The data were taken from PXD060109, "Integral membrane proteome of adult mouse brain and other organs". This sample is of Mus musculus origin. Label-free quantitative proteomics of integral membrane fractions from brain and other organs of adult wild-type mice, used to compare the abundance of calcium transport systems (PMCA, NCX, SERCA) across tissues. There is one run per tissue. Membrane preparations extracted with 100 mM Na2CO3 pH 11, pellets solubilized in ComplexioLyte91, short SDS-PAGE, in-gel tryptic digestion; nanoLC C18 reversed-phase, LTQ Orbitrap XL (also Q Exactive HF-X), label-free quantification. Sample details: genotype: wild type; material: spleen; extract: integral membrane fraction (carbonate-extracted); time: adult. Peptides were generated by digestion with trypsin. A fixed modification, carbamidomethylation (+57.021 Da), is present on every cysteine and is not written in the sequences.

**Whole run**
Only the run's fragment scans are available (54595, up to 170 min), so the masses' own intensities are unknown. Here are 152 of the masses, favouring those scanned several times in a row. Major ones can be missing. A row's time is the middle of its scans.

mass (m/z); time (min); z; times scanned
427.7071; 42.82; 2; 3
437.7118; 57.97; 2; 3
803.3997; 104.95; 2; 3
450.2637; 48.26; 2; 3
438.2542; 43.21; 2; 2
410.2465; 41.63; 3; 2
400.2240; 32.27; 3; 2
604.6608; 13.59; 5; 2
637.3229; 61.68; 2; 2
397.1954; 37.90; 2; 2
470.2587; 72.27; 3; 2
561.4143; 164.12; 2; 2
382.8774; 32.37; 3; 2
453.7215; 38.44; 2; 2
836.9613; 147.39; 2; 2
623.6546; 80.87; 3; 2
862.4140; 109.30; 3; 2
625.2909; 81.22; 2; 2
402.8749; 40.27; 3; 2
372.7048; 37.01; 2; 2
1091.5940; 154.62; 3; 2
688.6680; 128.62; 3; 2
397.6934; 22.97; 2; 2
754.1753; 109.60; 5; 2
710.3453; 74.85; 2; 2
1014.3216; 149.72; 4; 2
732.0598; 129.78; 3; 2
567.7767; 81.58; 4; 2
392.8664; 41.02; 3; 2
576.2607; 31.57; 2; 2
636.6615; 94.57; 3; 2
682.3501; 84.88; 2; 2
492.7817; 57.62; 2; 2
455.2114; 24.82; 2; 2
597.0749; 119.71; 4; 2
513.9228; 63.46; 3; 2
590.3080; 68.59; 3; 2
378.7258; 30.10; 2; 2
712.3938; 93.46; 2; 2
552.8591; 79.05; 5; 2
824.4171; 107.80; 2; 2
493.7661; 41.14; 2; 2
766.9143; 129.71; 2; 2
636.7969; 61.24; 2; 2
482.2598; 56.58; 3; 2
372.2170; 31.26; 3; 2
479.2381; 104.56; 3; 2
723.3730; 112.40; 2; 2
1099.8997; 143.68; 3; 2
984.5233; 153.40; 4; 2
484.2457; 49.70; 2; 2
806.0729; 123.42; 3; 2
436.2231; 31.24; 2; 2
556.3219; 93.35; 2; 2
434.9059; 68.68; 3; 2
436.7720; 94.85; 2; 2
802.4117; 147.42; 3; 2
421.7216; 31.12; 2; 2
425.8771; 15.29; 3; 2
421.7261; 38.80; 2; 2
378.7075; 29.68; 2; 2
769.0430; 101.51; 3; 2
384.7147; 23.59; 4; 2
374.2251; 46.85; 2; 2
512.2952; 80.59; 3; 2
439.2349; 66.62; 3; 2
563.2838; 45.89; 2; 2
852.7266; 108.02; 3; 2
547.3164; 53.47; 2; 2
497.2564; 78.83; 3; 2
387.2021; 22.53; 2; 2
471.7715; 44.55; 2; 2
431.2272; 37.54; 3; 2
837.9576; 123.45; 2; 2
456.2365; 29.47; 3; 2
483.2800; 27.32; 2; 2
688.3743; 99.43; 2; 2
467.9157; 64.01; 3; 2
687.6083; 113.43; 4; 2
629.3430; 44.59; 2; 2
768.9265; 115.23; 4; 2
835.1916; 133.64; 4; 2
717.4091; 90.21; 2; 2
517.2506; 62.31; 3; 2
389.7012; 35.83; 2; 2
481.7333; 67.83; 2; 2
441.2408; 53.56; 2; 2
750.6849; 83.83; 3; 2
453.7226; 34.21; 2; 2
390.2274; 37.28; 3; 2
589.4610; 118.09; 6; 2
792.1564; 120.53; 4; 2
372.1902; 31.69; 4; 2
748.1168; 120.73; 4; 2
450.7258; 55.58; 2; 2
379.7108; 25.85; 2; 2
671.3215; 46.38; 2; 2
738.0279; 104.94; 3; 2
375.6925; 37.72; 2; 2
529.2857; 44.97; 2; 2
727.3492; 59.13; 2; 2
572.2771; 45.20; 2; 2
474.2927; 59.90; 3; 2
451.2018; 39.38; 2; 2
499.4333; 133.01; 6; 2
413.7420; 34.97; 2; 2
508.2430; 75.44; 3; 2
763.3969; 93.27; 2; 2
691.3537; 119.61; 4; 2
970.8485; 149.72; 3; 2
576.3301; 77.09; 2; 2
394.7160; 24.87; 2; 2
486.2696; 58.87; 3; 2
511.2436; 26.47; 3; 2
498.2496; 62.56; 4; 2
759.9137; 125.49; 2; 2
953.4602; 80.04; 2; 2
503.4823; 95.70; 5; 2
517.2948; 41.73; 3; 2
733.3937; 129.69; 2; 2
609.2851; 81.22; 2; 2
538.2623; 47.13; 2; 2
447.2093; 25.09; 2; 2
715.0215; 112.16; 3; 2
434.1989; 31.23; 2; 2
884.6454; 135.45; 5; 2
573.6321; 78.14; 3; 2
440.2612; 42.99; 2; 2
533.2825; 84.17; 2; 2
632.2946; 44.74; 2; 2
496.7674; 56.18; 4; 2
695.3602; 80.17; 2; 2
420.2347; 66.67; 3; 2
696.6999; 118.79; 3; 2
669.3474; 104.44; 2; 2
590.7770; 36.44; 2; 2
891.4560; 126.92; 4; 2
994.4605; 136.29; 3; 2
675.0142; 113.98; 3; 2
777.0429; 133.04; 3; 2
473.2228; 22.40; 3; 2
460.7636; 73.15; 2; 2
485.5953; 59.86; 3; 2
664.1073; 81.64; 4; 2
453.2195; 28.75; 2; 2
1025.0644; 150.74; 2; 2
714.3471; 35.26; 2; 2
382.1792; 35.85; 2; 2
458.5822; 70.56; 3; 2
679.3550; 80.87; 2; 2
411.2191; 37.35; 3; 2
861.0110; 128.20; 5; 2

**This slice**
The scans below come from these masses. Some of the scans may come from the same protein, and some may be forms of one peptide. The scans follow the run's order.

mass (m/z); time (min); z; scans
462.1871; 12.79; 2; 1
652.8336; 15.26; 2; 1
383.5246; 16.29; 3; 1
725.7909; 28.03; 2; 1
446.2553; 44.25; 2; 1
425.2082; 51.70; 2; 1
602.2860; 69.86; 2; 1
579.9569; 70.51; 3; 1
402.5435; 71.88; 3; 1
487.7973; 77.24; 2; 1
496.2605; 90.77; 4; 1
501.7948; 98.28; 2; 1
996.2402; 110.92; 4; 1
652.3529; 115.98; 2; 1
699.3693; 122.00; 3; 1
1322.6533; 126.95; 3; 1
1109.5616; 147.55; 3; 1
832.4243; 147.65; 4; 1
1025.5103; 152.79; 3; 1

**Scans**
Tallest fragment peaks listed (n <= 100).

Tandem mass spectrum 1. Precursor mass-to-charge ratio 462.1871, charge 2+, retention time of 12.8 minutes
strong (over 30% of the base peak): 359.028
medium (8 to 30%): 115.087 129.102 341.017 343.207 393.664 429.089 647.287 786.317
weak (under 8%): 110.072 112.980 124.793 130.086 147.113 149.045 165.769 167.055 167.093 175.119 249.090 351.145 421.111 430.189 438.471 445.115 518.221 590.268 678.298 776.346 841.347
What it could be:
1) M(ox)EGSCPAR: 0.99
Source protein: Transferrin receptor protein 1 (Tfrc, Q62351)
Peak identities: 175.119 y1; 343.207 y3; 590.268 y5; 647.287 y6; 776.346 y7; 249.090 a2; 430.189 p-CH4SO++

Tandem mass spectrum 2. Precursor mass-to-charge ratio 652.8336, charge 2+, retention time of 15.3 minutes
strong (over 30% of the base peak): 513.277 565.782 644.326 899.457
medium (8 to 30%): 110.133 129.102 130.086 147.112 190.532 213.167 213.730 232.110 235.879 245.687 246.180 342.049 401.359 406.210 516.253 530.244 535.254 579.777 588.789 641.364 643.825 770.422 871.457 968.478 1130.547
What it could be:
1) RVEQKEECVK: 0.99
Source protein: Transferrin receptor protein 1 (Tfrc, Q62351)
Peak identities: 147.112 y1; 246.180 y2; 406.210 y3; 535.254 y4; 513.277 b4; 641.364 b5; 770.422 b6; 899.457 b7; 530.244 b8++; 579.777 b9++; 129.102 y1-H2O; 130.086 y1-NH3; 516.253 y8-H2O++; 1130.547 y9-H2O; 565.782 y9-H2O++; 871.457 a7; 643.825 p-H2O++; 644.326 p-NH3++

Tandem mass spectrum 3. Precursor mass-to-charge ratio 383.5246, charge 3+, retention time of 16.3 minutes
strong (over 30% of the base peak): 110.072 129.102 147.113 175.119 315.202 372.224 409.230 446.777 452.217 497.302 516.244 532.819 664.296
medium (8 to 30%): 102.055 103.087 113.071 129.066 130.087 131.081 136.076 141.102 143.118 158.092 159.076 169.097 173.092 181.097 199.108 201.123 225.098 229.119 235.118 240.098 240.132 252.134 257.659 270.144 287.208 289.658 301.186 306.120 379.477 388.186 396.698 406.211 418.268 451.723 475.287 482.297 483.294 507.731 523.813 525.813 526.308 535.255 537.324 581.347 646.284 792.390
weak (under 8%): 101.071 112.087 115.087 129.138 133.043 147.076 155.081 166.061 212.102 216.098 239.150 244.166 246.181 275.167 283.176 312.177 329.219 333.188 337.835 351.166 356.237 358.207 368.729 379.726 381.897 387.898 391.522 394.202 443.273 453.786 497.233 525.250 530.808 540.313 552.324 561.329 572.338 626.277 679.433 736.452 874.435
Relative to scan 2, the neutral mass is about 156.10 Da lighter. Shared peaks include scan 2's y1, y2, y3 and y4.
What it could be:
1) VEQKEECVK: 0.99
Source protein: Transferrin receptor protein 1 (Tfrc, Q62351)
Peak identities: 147.113 y1; 246.181 y2; 406.211 y3; 535.255 y4; 664.296 y5; 792.390 y6; 396.698 y6++; 525.250 y8++; 229.119 b2; 129.102 y1-H2O; 130.087 y1-NH3; 646.284 y5-H2O; 388.186 y6-NH3++; 451.723 y7-H2O++; 452.217 y7-NH3++; 516.244 y8-H2O++; 201.123 a2; 101.071 Imm-Q; 102.055 Imm-E; 133.043 Imm-C(cam)

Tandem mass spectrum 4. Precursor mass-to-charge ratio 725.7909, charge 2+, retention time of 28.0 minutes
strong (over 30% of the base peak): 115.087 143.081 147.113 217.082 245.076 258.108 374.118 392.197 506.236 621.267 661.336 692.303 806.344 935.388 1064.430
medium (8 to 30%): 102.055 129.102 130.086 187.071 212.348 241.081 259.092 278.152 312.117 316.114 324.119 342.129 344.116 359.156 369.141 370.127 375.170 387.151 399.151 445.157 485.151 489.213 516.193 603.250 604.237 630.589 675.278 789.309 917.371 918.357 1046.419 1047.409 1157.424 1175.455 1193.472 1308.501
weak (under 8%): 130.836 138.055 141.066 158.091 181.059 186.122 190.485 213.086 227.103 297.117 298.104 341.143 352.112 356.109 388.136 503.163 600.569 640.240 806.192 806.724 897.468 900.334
What it could be:
1) AADEEENADNNMK: 0.99
Source protein: Transferrin receptor protein 1 (Tfrc, Q62351)
Peak identities: 147.113 y1; 278.152 y2; 392.197 y3; 506.236 y4; 621.267 y5; 692.303 y6; 806.344 y7; 935.388 y8; 1064.430 y9; 1193.472 y10; 1308.501 y11; 143.081 b2; 258.108 b3; 387.151 b4; 516.193 b5; 129.102 y1-H2O; 130.086 y1-NH3; 375.170 y3-NH3; 489.213 y4-NH3; 603.250 y5-H2O; 604.237 y5-NH3; 675.278 y6-NH3; 917.371 y8-H2O; 918.357 y8-NH3; 1046.419 y9-H2O; 1047.409 y9-NH3; 1175.455 y10-H2O; 369.141 b4-H2O; 115.087 a2; 359.156 a4; 187.071 internal-AD; 217.082 internal-DE-CO; 241.081 internal-EE-H2O; 245.076 internal-DE; 259.092 internal-EE; 298.104 internal-ADE-H2O; 316.114 internal-ADE; 356.109 internal-DEE-H2O; 370.127 internal-EEE-H2O; 374.118 internal-DEE; 388.136 internal-EEE; 445.157 internal-ADEE; 503.163 internal-DEEE; 102.055 Imm-E

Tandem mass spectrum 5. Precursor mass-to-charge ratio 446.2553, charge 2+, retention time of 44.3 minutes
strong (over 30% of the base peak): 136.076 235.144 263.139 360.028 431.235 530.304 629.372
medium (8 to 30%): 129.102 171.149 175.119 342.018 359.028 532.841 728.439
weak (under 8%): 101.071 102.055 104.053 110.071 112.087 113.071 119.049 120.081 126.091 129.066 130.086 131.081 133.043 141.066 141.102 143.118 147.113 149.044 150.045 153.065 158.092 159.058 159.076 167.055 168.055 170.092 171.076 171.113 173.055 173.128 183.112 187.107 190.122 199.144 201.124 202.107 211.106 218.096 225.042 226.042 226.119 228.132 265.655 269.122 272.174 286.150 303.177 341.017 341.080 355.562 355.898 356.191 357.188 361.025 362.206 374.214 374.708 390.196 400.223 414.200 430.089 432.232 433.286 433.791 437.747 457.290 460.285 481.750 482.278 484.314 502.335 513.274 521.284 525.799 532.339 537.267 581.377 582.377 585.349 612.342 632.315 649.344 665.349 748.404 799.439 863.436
What it could be:
1) YVVVGAQR: 0.99
Source protein: Transferrin receptor protein 1 (Tfrc, Q62351)
Peak identities: 175.119 y1; 303.177 y2; 374.214 y3; 431.235 y4; 530.304 y5; 265.655 y5++; 629.372 y6; 728.439 y7; 263.139 b2; 362.206 b3; 158.092 y1-NH3; 286.150 y2-NH3; 357.188 y3-NH3; 513.274 y5-NH3; 612.342 y6-NH3; 235.144 a2; 129.066 internal-GA; 171.149 internal-VV-CO; 199.144 internal-VV; 228.132 internal-VGA; 356.191 internal-VGAQ; 101.071 Imm-Q; 112.087 Imm-R-NH3; 136.076 Imm-Y

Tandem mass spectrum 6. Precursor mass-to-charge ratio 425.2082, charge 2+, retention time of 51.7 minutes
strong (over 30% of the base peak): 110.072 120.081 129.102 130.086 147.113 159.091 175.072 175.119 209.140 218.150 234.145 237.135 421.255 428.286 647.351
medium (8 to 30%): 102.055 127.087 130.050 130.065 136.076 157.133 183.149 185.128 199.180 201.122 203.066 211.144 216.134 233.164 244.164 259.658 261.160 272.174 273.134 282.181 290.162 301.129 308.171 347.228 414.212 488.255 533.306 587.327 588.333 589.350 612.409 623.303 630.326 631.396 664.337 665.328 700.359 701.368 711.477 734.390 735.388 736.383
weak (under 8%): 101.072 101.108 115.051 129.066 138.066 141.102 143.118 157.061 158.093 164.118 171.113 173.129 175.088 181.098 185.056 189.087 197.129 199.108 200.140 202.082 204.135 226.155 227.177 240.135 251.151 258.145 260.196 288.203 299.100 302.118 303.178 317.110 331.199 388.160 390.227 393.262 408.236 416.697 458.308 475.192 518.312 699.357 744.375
What it could be:
1) DSNWISK: 0.99
Source protein: Transferrin receptor protein 1 (Tfrc, Q62351)
Peak identities: 147.113 y1; 234.145 y2; 347.228 y3; 533.306 y4; 647.351 y5; 734.390 y6; 203.066 b2; 317.110 b3; 129.102 y1-H2O; 130.086 y1-NH3; 216.134 y2-H2O; 630.326 y5-NH3; 185.056 b2-H2O; 299.100 b3-H2O; 175.072 a2; 416.697 p-NH3++; 388.160 internal-SNW; 414.212 internal-NWI; 101.108 Imm-K; 159.091 Imm-W
Likely interfering peptide: HVAIPLAK/2 at m/z 424.77, with 218.150 y2; 237.135 b2; 308.171 b3; 421.255 b4; 428.286 y4; 518.312 b5; 612.409 y6; 631.396 b6; 711.477 y7

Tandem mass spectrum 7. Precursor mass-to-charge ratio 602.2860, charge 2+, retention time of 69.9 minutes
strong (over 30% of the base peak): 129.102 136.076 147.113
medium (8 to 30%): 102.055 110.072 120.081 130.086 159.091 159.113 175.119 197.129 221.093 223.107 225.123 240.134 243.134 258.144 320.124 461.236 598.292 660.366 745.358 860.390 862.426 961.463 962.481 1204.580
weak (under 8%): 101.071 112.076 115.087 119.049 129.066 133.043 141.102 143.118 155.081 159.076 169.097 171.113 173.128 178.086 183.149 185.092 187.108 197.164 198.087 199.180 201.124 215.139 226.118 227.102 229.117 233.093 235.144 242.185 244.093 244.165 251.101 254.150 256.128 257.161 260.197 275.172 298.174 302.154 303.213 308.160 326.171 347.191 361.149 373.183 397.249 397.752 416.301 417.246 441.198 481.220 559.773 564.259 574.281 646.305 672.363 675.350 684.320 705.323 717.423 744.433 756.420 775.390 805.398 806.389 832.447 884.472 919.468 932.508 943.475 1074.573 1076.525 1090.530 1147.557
What it could be:
1) (fo)-LTTDFHNAEK: 0.85
2) LT(fo)TDFHNAEK: 0.05
Source protein: Transferrin receptor protein 1 (Tfrc, Q62351)
Peak identities (first sequence): 147.113 y1; 347.191 y3; 461.236 y4; 598.292 y5; 745.358 y6; 373.183 y6++; 860.390 y7; 481.220 y8++; 243.134 b2; 129.102 y1-H2O; 130.086 y1-NH3; 258.144 y2-H2O; 225.123 b2-H2O; 326.171 b3-H2O; 441.198 b4-H2O; 215.139 a2; 102.055 Imm-E; 110.072 Imm-H; 120.081 Imm-F

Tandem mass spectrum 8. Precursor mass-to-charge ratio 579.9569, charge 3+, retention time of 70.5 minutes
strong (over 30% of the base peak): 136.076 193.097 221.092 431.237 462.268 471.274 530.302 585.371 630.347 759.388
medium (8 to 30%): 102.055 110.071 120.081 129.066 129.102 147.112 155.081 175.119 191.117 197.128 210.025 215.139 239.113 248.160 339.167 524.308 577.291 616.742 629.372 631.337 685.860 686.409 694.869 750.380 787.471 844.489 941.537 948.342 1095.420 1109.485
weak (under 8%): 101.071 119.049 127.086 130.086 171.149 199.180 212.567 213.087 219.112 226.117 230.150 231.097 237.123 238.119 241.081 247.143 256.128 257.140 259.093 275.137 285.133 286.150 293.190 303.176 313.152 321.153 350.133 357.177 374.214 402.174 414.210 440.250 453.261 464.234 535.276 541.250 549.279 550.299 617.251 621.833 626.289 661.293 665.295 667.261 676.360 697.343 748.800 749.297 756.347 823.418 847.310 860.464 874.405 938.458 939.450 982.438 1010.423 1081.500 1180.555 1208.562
Relative to scan 5, this peptide measures about 846.35 Da heavier. Shared peaks include that scan's y1, y2, y3, y4, y5 and y6. Shifted by that mass: scan 5's b2 to 1109.485 (b9 here), b3 to 1208.562 (b10 here).
What it could be:
1) GYEEPDRYVVVGAQR: 0.99
Source protein: Transferrin receptor protein 1 (Tfrc, Q62351)
Peak identities: 175.119 y1; 303.176 y2; 374.214 y3; 431.237 y4; 530.302 y5; 629.372 y6; 524.308 y9++; 630.347 y11++; 694.869 y12++; 759.388 y13++; 221.092 b2; 350.133 b3; 1010.423 b8; 1109.485 b9; 1208.562 b10; 286.150 y2-NH3; 414.210 y4-NH3; 257.140 y5-NH3++; 621.833 y11-NH3++; 685.860 y12-H2O++; 750.380 y13-H2O++; 193.097 a2; 1081.500 a9; 129.066 internal-GA; 213.087 internal-PD; 231.097 internal-EE-CO; 241.081 internal-EE-H2O; 259.093 internal-EE; 101.071 Imm-Q; 102.055 Imm-E; 136.076 Imm-Y

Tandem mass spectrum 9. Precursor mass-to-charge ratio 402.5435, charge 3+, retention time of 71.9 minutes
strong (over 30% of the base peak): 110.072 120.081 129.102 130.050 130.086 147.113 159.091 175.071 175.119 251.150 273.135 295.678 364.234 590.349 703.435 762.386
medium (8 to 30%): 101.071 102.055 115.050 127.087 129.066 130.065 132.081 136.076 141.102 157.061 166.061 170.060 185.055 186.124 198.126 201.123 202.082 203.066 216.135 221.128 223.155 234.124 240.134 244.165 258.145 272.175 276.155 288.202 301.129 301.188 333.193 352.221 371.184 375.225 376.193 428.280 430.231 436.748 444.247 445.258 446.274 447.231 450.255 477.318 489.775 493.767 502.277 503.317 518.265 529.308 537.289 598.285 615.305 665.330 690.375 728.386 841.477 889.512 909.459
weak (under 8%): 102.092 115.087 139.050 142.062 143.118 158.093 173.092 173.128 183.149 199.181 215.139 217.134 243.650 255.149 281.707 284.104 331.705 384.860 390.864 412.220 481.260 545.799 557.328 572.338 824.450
Compared with scan 6, the neutral mass is about 356.21 Da heavier. Shared peaks include that scan's b2 and y1. Moved by the same mass: scan 6's y2 to 590.349 (y5 here), y3 to 703.435 (y6 here), y4 to 889.512 (y7 here).
What it could be:
1) DSNWISKVEK: 0.99
Source protein: Transferrin receptor protein 1 (Tfrc, Q62351)
Peak identities: 147.113 y1; 276.155 y2; 375.225 y3; 503.317 y4; 590.349 y5; 295.678 y5++; 703.435 y6; 352.221 y6++; 889.512 y7; 445.258 y7++; 502.277 y8++; 545.799 y9++; 203.066 b2; 129.102 y1-H2O; 130.086 y1-NH3; 258.145 y2-H2O; 243.650 y4-NH3++; 572.338 y5-H2O; 436.748 y7-NH3++; 493.767 y8-NH3++; 537.289 y9-NH3++; 185.055 b2-H2O; 175.071 a2; 444.247 internal-SKVE; 102.055 Imm-E; 159.091 Imm-W
Likely interfering peptide: ILHLLGQEGPK/3 at m/z 402.24, with 244.165 y2; 301.188 y3; 364.234 b3; 430.231 y4; 477.318 b4; 615.305 y6; 841.477 y8

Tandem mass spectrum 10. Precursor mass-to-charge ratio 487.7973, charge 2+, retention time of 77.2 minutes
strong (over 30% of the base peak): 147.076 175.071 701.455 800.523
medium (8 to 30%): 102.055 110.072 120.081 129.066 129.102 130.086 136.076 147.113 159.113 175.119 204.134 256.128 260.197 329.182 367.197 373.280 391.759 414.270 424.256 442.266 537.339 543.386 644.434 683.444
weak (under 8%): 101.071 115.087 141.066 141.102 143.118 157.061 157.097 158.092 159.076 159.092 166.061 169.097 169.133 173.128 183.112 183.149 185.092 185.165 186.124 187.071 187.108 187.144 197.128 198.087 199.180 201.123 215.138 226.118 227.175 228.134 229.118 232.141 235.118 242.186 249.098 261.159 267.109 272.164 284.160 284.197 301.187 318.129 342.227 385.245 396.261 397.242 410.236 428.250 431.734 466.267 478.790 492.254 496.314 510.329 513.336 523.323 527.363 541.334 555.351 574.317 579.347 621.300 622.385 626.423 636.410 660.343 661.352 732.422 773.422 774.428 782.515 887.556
What it could be:
1) SSVGTGLLLK: 0.99
Source protein: Transferrin receptor protein 1 (Tfrc, Q62351)
Peak identities: 147.113 y1; 260.197 y2; 373.280 y3; 543.386 y5; 644.434 y6; 701.455 y7; 800.523 y8; 887.556 y9; 175.071 b2; 129.102 y1-H2O; 130.086 y1-NH3; 242.186 y2-H2O; 626.423 y6-H2O; 683.444 y7-H2O; 342.227 y7-H2O++; 782.515 y8-H2O; 391.759 y8-H2O++; 157.061 b2-H2O; 256.128 b3-H2O; 147.076 a2; 478.790 p-H2O++; 141.066 internal-GT-H2O; 157.097 internal-VG; 159.076 internal-GT; 159.113 internal-SV-CO; 169.097 internal-SV-H2O; 187.108 internal-SV; 199.180 internal-LL-CO; 227.175 internal-LL; 284.197 internal-GLL; 329.182 internal-GTGL; 385.245 internal-TGLL

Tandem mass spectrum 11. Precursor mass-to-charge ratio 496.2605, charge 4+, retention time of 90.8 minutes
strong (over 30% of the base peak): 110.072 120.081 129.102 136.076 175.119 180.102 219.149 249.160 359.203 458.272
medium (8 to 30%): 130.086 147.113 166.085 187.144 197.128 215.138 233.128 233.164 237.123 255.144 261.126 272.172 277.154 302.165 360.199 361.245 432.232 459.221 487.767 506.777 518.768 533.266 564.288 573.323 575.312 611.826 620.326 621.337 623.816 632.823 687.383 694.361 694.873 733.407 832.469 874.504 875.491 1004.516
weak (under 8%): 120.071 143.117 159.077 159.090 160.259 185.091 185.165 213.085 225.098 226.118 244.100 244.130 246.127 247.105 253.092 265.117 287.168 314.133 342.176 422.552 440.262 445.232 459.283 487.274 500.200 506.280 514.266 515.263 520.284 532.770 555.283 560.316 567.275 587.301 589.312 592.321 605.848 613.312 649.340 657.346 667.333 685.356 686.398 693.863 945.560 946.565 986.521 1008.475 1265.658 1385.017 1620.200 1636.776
What it could be:
1) IM(ox)KVEYHFLSPYVSPR: 0.99
Source protein: Transferrin receptor protein 1 (Tfrc, Q62351)
Peak identities: 175.119 y1; 272.172 y2; 359.203 y3; 180.102 y3++; 458.272 y4; 621.337 y5; 261.126 b2; 532.770 b8++; 589.312 b9++; 632.823 b10++; 255.144 y2-NH3; 342.176 y3-NH3; 440.262 y4-H2O; 302.165 y5-H2O++; 197.128 b2-CH4SO; 623.816 b10-H2O++; 185.091 internal-SP; 110.072 Imm-H; 120.081 Imm-F; 136.076 Imm-Y

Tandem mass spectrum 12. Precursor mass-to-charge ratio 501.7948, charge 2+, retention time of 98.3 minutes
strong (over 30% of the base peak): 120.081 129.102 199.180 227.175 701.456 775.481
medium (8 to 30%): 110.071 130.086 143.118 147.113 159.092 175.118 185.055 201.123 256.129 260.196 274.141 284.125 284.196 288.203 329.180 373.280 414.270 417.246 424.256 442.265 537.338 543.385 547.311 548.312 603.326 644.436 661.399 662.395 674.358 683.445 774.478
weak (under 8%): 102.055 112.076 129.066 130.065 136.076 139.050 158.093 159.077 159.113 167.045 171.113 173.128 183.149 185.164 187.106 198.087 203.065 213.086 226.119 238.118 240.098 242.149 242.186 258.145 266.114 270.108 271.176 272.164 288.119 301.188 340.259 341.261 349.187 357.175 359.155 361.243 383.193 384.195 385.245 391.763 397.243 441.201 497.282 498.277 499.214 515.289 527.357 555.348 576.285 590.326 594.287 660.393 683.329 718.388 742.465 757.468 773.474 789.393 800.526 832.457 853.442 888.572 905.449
Compared with scan 10, this peptide measures about 28.00 Da heavier. The peaks in common include scan 10's y1, y2, y3, y5, y6, y7 and y8. Moved by the same mass: scan 10's b2 to 203.065.
What it could be:
1) (fo)-SSVGTGLLLK: 0.75
2) S(fo)SVGTGLLLK: 0.05
3) SS(fo)VGTGLLLK: 0.05
Source protein: Transferrin receptor protein 1 (Tfrc, Q62351)
Peak identities (first sequence): 147.113 y1; 260.196 y2; 373.280 y3; 543.385 y5; 644.436 y6; 701.456 y7; 800.526 y8; 203.065 b2; 359.155 b4; 129.102 y1-H2O; 130.086 y1-NH3; 242.186 y2-H2O; 683.445 y7-H2O; 391.763 y8-H2O++; 185.055 b2-H2O; 284.125 b3-H2O; 499.214 b6-H2O; 274.141 a3; 258.145 internal-VGT; 284.196 internal-GLL; 329.180 internal-GTGL; 340.259 internal-LLL; 385.245 internal-TGLL

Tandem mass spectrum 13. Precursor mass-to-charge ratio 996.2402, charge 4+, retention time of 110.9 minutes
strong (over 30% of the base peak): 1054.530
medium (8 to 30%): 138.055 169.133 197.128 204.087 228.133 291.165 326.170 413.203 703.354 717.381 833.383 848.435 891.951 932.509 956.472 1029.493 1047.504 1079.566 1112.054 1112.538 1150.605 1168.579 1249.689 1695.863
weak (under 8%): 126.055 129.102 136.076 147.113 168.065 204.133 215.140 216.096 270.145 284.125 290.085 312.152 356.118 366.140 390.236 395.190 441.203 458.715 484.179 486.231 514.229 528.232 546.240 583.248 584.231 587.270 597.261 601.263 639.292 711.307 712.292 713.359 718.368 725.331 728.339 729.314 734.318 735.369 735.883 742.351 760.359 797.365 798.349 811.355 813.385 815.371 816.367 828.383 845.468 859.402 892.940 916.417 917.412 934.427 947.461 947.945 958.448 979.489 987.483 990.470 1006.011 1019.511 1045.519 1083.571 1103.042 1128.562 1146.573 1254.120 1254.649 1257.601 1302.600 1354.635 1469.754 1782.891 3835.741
What it could be:
1) SSIGQNM(ox)VTIVQSNGNLDPVESPEGYVAFSKPTEVSGK: 0.99
Source protein: Transferrin receptor protein 1 (Tfrc, Q62351)
Peak identities: 147.113 y1; 204.133 y2; 291.165 y3; 390.236 y4; 717.381 y7; 845.468 y8; 932.509 y9; 1079.566 y10; 1150.605 y11; 1249.689 y12; 1469.754 y14; 1695.863 y16; 848.435 y16++; 1782.891 y17; 891.951 y17++; 956.472 y18++; 1006.011 y19++; 1054.530 y20++; 703.354 y20+++; 1112.054 y21++; 1168.579 y22++; 1254.120 y24++; 1354.635 y26++; 587.270 b6; 734.318 b7; 833.383 b8; 934.427 b9; 1047.504 b10; 1146.573 b11; 129.102 y1-H2O; 947.461 y18-H2O++; 947.945 y18-NH3++; 1045.519 y20-H2O++; 1103.042 y21-H2O++; 270.145 b3-H2O; 815.371 b8-H2O; 816.367 b8-NH3; 916.417 b9-H2O; 917.412 b9-NH3; 1029.493 b10-H2O; 1128.562 b11-H2O; 1257.601 b12-NH3; 1019.511 a10; 169.133 internal-PV-CO; 197.128 internal-PV; 215.140 internal-TI; 216.096 internal-QS; 228.133 internal-VQ; 284.125 internal-PEG; 312.152 internal-DPV; 326.170 internal-LDP; 413.203 internal-PVES; 136.076 Imm-Y

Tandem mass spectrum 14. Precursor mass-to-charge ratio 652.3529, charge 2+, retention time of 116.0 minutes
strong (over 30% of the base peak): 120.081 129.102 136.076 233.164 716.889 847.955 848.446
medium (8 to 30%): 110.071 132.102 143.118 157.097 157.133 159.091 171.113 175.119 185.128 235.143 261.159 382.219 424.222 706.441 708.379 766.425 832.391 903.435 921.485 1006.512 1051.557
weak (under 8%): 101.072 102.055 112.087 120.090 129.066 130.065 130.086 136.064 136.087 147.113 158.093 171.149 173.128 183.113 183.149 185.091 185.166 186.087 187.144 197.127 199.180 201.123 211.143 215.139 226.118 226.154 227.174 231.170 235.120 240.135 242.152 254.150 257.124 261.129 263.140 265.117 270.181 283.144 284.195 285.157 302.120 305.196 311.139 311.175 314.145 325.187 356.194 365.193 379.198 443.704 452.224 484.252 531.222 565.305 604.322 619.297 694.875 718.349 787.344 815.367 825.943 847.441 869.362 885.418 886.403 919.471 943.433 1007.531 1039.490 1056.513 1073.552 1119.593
What it could be:
1) VANAQSFNAIGVL: 0.95
Source protein: Transferrin receptor protein 1 (Tfrc, Q62351)
Peak identities: 132.102 y1; 231.170 y2; 171.113 b2; 285.157 b3; 356.194 b4; 484.252 b5; 718.349 b7; 832.391 b8; 903.435 b9; 1073.552 b11; 270.181 y3-H2O; 815.367 b8-NH3; 885.418 b9-H2O; 886.403 b9-NH3; 1056.513 b11-NH3; 143.118 a2; 101.072 Imm-Q; 120.081 Imm-F

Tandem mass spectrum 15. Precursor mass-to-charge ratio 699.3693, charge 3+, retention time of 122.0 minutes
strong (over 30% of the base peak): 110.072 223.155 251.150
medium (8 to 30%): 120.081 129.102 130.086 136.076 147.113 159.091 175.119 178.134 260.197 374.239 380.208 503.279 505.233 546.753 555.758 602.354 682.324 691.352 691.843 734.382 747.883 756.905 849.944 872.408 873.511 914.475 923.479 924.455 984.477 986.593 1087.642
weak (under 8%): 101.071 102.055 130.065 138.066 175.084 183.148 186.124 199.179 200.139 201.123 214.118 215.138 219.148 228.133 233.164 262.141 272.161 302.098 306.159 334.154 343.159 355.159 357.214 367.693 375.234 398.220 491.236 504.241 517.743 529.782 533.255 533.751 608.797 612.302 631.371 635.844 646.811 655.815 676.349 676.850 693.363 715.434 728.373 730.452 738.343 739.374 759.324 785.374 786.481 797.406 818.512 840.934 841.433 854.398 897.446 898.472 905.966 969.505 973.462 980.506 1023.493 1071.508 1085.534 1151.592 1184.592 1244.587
What it could be:
1) HIFWGSGSHTLSALVENLK: 0.99
Source protein: Transferrin receptor protein 1 (Tfrc, Q62351)
Peak identities: 147.113 y1; 260.197 y2; 374.239 y3; 503.279 y4; 602.354 y5; 715.434 y6; 786.481 y7; 873.511 y8; 986.593 y9; 1087.642 y10; 756.905 y15++; 849.944 y16++; 923.479 y17++; 251.150 b2; 398.220 b3; 785.374 b7; 872.408 b8; 505.233 b9++; 555.758 b10++; 612.302 b11++; 655.815 b12++; 747.883 b14++; 797.406 b15++; 129.102 y1-H2O; 130.086 y1-NH3; 357.214 y3-NH3; 840.934 y16-H2O++; 841.433 y16-NH3++; 914.475 y17-H2O++; 380.208 b3-H2O; 854.398 b8-H2O; 546.753 b10-H2O++; 646.811 b12-H2O++; 682.324 b13-H2O++; 223.155 a2; 693.363 p-H2O+++; 200.139 internal-NL-CO; 201.123 internal-LS; 215.138 internal-TL; 228.133 internal-NL; 272.161 internal-LSA; 306.159 internal-FW-CO; 334.154 internal-FW; 343.159 internal-VEN; 102.055 Imm-E; 110.072 Imm-H; 120.081 Imm-F; 159.091 Imm-W

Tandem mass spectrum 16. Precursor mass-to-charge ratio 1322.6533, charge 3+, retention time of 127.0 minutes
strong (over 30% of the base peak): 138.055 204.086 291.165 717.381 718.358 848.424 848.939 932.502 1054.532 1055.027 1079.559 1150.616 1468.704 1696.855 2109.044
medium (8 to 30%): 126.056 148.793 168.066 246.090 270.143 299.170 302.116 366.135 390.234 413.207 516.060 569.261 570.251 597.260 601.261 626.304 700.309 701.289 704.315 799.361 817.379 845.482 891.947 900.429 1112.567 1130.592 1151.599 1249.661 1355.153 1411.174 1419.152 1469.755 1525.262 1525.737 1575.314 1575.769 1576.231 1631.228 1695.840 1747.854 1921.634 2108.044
Compared with scan 13, this peptide measures about 15.99 Da lighter. Recurring here: scan 13's y9, y10, y11, y14, y16, y16++, y17++ and y20++. Moved by the same mass: that scan's b8 to 817.379, b11 to 1130.592.
What it could be:
1) SSIGQNMVTIVQSNGNLDPVESPEGYVAFSKPTEVSGK: 0.90
Source protein: Transferrin receptor protein 1 (Tfrc, Q62351)
Peak identities: 291.165 y3; 390.234 y4; 717.381 y7; 845.482 y8; 932.502 y9; 1079.559 y10; 1150.616 y11; 1249.661 y12; 1469.755 y14; 1695.840 y16; 848.424 y16++; 891.947 y17++; 2108.044 y20; 1054.532 y20++; 1575.314 y30++; 817.379 b8; 1130.592 b11; 270.143 b3-H2O; 569.261 b6-H2O; 570.251 b6-NH3; 700.309 b7-H2O; 701.289 b7-NH3; 799.361 b8-H2O; 900.429 b9-H2O; 1112.567 b11-H2O; 246.090 internal-NM; 299.170 internal-IGQ; 1055.027 y20++ iso1; 1696.855 y16 iso1; 2109.044 y20 iso1

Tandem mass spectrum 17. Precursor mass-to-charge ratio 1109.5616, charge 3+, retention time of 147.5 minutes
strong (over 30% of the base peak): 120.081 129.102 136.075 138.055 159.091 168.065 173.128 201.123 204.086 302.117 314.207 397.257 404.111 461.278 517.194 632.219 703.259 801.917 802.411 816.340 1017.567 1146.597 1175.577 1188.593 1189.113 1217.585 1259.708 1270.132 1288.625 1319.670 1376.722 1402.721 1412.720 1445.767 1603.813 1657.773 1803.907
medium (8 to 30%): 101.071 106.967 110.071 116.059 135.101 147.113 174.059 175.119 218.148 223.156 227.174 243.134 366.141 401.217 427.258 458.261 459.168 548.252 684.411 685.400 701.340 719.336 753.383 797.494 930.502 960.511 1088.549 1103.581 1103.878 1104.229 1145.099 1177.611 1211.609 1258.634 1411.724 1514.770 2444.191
What it could be:
1) SIIFASWTAGDFGAVGATEWLEGYLSSLHLK: 0.90
Source protein: Transferrin receptor protein 1 (Tfrc, Q62351)
Peak identities: 147.113 y1; 397.257 y3; 684.411 y6; 797.494 y7; 1017.567 y9; 1146.597 y10; 1259.708 y11; 1445.767 y12; 1803.907 y16; 1175.577 y22++; 201.123 b2; 314.207 b3; 461.278 b4; 129.102 y1-H2O; 173.128 a2; 1103.581 p-H2O+++; 1103.878 p-NH3+++; 110.071 Imm-H; 120.081 Imm-F; 136.075 Imm-Y; 159.091 Imm-W

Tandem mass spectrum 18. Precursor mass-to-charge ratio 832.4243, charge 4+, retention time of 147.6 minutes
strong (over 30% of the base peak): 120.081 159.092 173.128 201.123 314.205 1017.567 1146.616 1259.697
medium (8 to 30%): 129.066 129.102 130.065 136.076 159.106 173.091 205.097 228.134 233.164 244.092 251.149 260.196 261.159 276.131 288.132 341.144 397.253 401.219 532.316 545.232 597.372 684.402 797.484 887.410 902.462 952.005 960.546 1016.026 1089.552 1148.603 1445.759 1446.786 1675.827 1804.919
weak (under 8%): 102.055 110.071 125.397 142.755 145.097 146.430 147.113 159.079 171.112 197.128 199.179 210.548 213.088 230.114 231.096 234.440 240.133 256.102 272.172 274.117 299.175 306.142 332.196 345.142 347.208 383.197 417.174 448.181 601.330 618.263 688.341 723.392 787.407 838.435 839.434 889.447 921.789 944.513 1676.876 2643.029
The same neutral mass as scan 17, at another charge and at about the same time. Recurring here: that scan's y1, y3, y6, y7, y9, y10, y11 and y12.
What it could be:
1) SIIFASWTAGDFGAVGATEWLEGYLSSLHLK: 0.99
Source protein: Transferrin receptor protein 1 (Tfrc, Q62351)
Peak identities: 147.113 y1; 260.196 y2; 397.253 y3; 597.372 y5; 684.402 y6; 797.484 y7; 960.546 y8; 1017.567 y9; 1146.616 y10; 1259.697 y11; 1445.759 y12; 723.392 y12++; 838.435 y14++; 902.462 y16++; 952.005 y17++; 1016.026 y19++; 1089.552 y20++; 201.123 b2; 314.205 b3; 532.316 b5; 129.102 y1-H2O; 601.330 b6-H2O; 787.407 b7-H2O; 173.128 a2; 129.066 internal-AG; 145.097 internal-TA-CO; 171.112 internal-AV; 173.091 internal-TA; 205.097 internal-FG; 213.088 internal-TE-H2O; 228.134 internal-GAV; 230.114 internal-TAG; 231.096 internal-TE; 233.164 internal-IF-CO; 244.092 internal-AGD; 251.149 internal-LH; 261.159 internal-IF; 274.117 internal-SW; 276.131 internal-FGA; 288.132 internal-WT; 306.142 internal-FAS; 332.196 internal-IFA; 417.174 internal-TEW; 102.055 Imm-E; 110.071 Imm-H; 120.081 Imm-F; 136.076 Imm-Y; 159.092 Imm-W

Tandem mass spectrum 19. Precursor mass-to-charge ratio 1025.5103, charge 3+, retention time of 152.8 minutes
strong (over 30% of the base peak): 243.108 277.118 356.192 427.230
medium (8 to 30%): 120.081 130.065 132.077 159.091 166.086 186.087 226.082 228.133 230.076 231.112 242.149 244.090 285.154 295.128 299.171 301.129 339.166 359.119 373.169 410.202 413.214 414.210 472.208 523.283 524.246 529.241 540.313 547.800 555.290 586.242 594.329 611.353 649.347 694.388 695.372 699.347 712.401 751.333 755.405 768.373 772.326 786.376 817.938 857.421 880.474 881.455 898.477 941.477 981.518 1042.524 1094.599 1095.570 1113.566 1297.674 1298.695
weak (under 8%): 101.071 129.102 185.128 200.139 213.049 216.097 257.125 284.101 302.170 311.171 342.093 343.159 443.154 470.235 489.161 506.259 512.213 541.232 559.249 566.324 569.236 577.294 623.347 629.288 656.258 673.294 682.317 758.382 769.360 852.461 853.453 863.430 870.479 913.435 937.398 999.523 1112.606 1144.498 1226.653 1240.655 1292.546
What it could be:
1) NQLALATWTIQGVANALSGDIWNIDNEF: 0.99
Source protein: Transferrin receptor protein 1 (Tfrc, Q62351)
Peak identities: 166.086 y1; 295.128 y2; 937.398 y7; 243.108 b2; 356.192 b3; 427.230 b4; 540.313 b5; 611.353 b6; 712.401 b7; 898.477 b8; 999.523 b9; 1112.606 b10; 1240.655 b11; 1297.674 b12; 277.118 y2-H2O; 1292.546 y11-NH3; 226.082 b2-NH3; 339.166 b3-NH3; 410.202 b4-NH3; 523.283 b5-NH3; 594.329 b6-NH3; 694.388 b7-H2O; 695.372 b7-NH3; 880.474 b8-H2O; 881.455 b8-NH3; 981.518 b9-H2O; 1094.599 b10-H2O; 1095.570 b10-NH3; 870.479 a8; 185.128 internal-LA; 186.087 internal-QG; 200.139 internal-NI-CO; 216.097 internal-NE-CO; 228.133 internal-NI; 230.076 internal-DN; 242.149 internal-QL; 244.090 internal-NE; 257.125 internal-ANA; 285.154 internal-QGV; 299.171 internal-IQG; 301.129 internal-WN; 343.159 internal-NID; 359.119 internal-DNE; 373.169 internal-LSGD; 414.210 internal-IWN; 529.241 internal-DIWN; 101.071 Imm-Q; 120.081 Imm-F; 159.091 Imm-W

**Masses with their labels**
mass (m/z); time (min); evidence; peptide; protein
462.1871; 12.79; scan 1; M(ox)EGSCPAR; Tfrc
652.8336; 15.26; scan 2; RVEQKEECVK; Tfrc
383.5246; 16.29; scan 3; VEQKEECVK; Tfrc
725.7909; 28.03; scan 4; AADEEENADNNMK; Tfrc
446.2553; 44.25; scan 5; YVVVGAQR; Tfrc
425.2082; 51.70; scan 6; DSNWISK; Tfrc
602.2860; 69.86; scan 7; (fo)-LTTDFHNAEK (site uncertain); Tfrc
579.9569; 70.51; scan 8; GYEEPDRYVVVGAQR; Tfrc
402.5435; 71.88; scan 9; DSNWISKVEK; Tfrc
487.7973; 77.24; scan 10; SSVGTGLLLK; Tfrc
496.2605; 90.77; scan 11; IM(ox)KVEYHFLSPYVSPR; Tfrc
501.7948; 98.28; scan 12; (fo)-SSVGTGLLLK (site uncertain); Tfrc
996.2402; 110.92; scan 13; SSIGQNM(ox)VTIVQSNGNLDPVESPEGYVAFSKPTEVSGK; Tfrc
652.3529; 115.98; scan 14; VANAQSFNAIGVL; Tfrc
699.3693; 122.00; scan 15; HIFWGSGSHTLSALVENLK; Tfrc
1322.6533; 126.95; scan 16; SSIGQNMVTIVQSNGNLDPVESPEGYVAFSKPTEVSGK; Tfrc
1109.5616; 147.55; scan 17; SIIFASWTAGDFGAVGATEWLEGYLSSLHLK; Tfrc
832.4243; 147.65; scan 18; SIIFASWTAGDFGAVGATEWLEGYLSSLHLK; Tfrc
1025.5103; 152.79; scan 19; NQLALATWTIQGVANALSGDIWNIDNEF; Tfrc

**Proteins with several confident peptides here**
- Scans 1, 2, 3, 4, 5, 6, 7, 8, 9, 10, 11, 12, 13, 14, 15, 16, 17, 18 and 19: 16 peptides of Transferrin receptor protein 1 (Tfrc, Q62351). These scans cover residues 41-53, 91-100, 196-233, 270-282, 351-358, 397-411, 422-431, 450-480, 528-537, 659-668, 681-696, 702-720 and 736-763 of its 763 residues.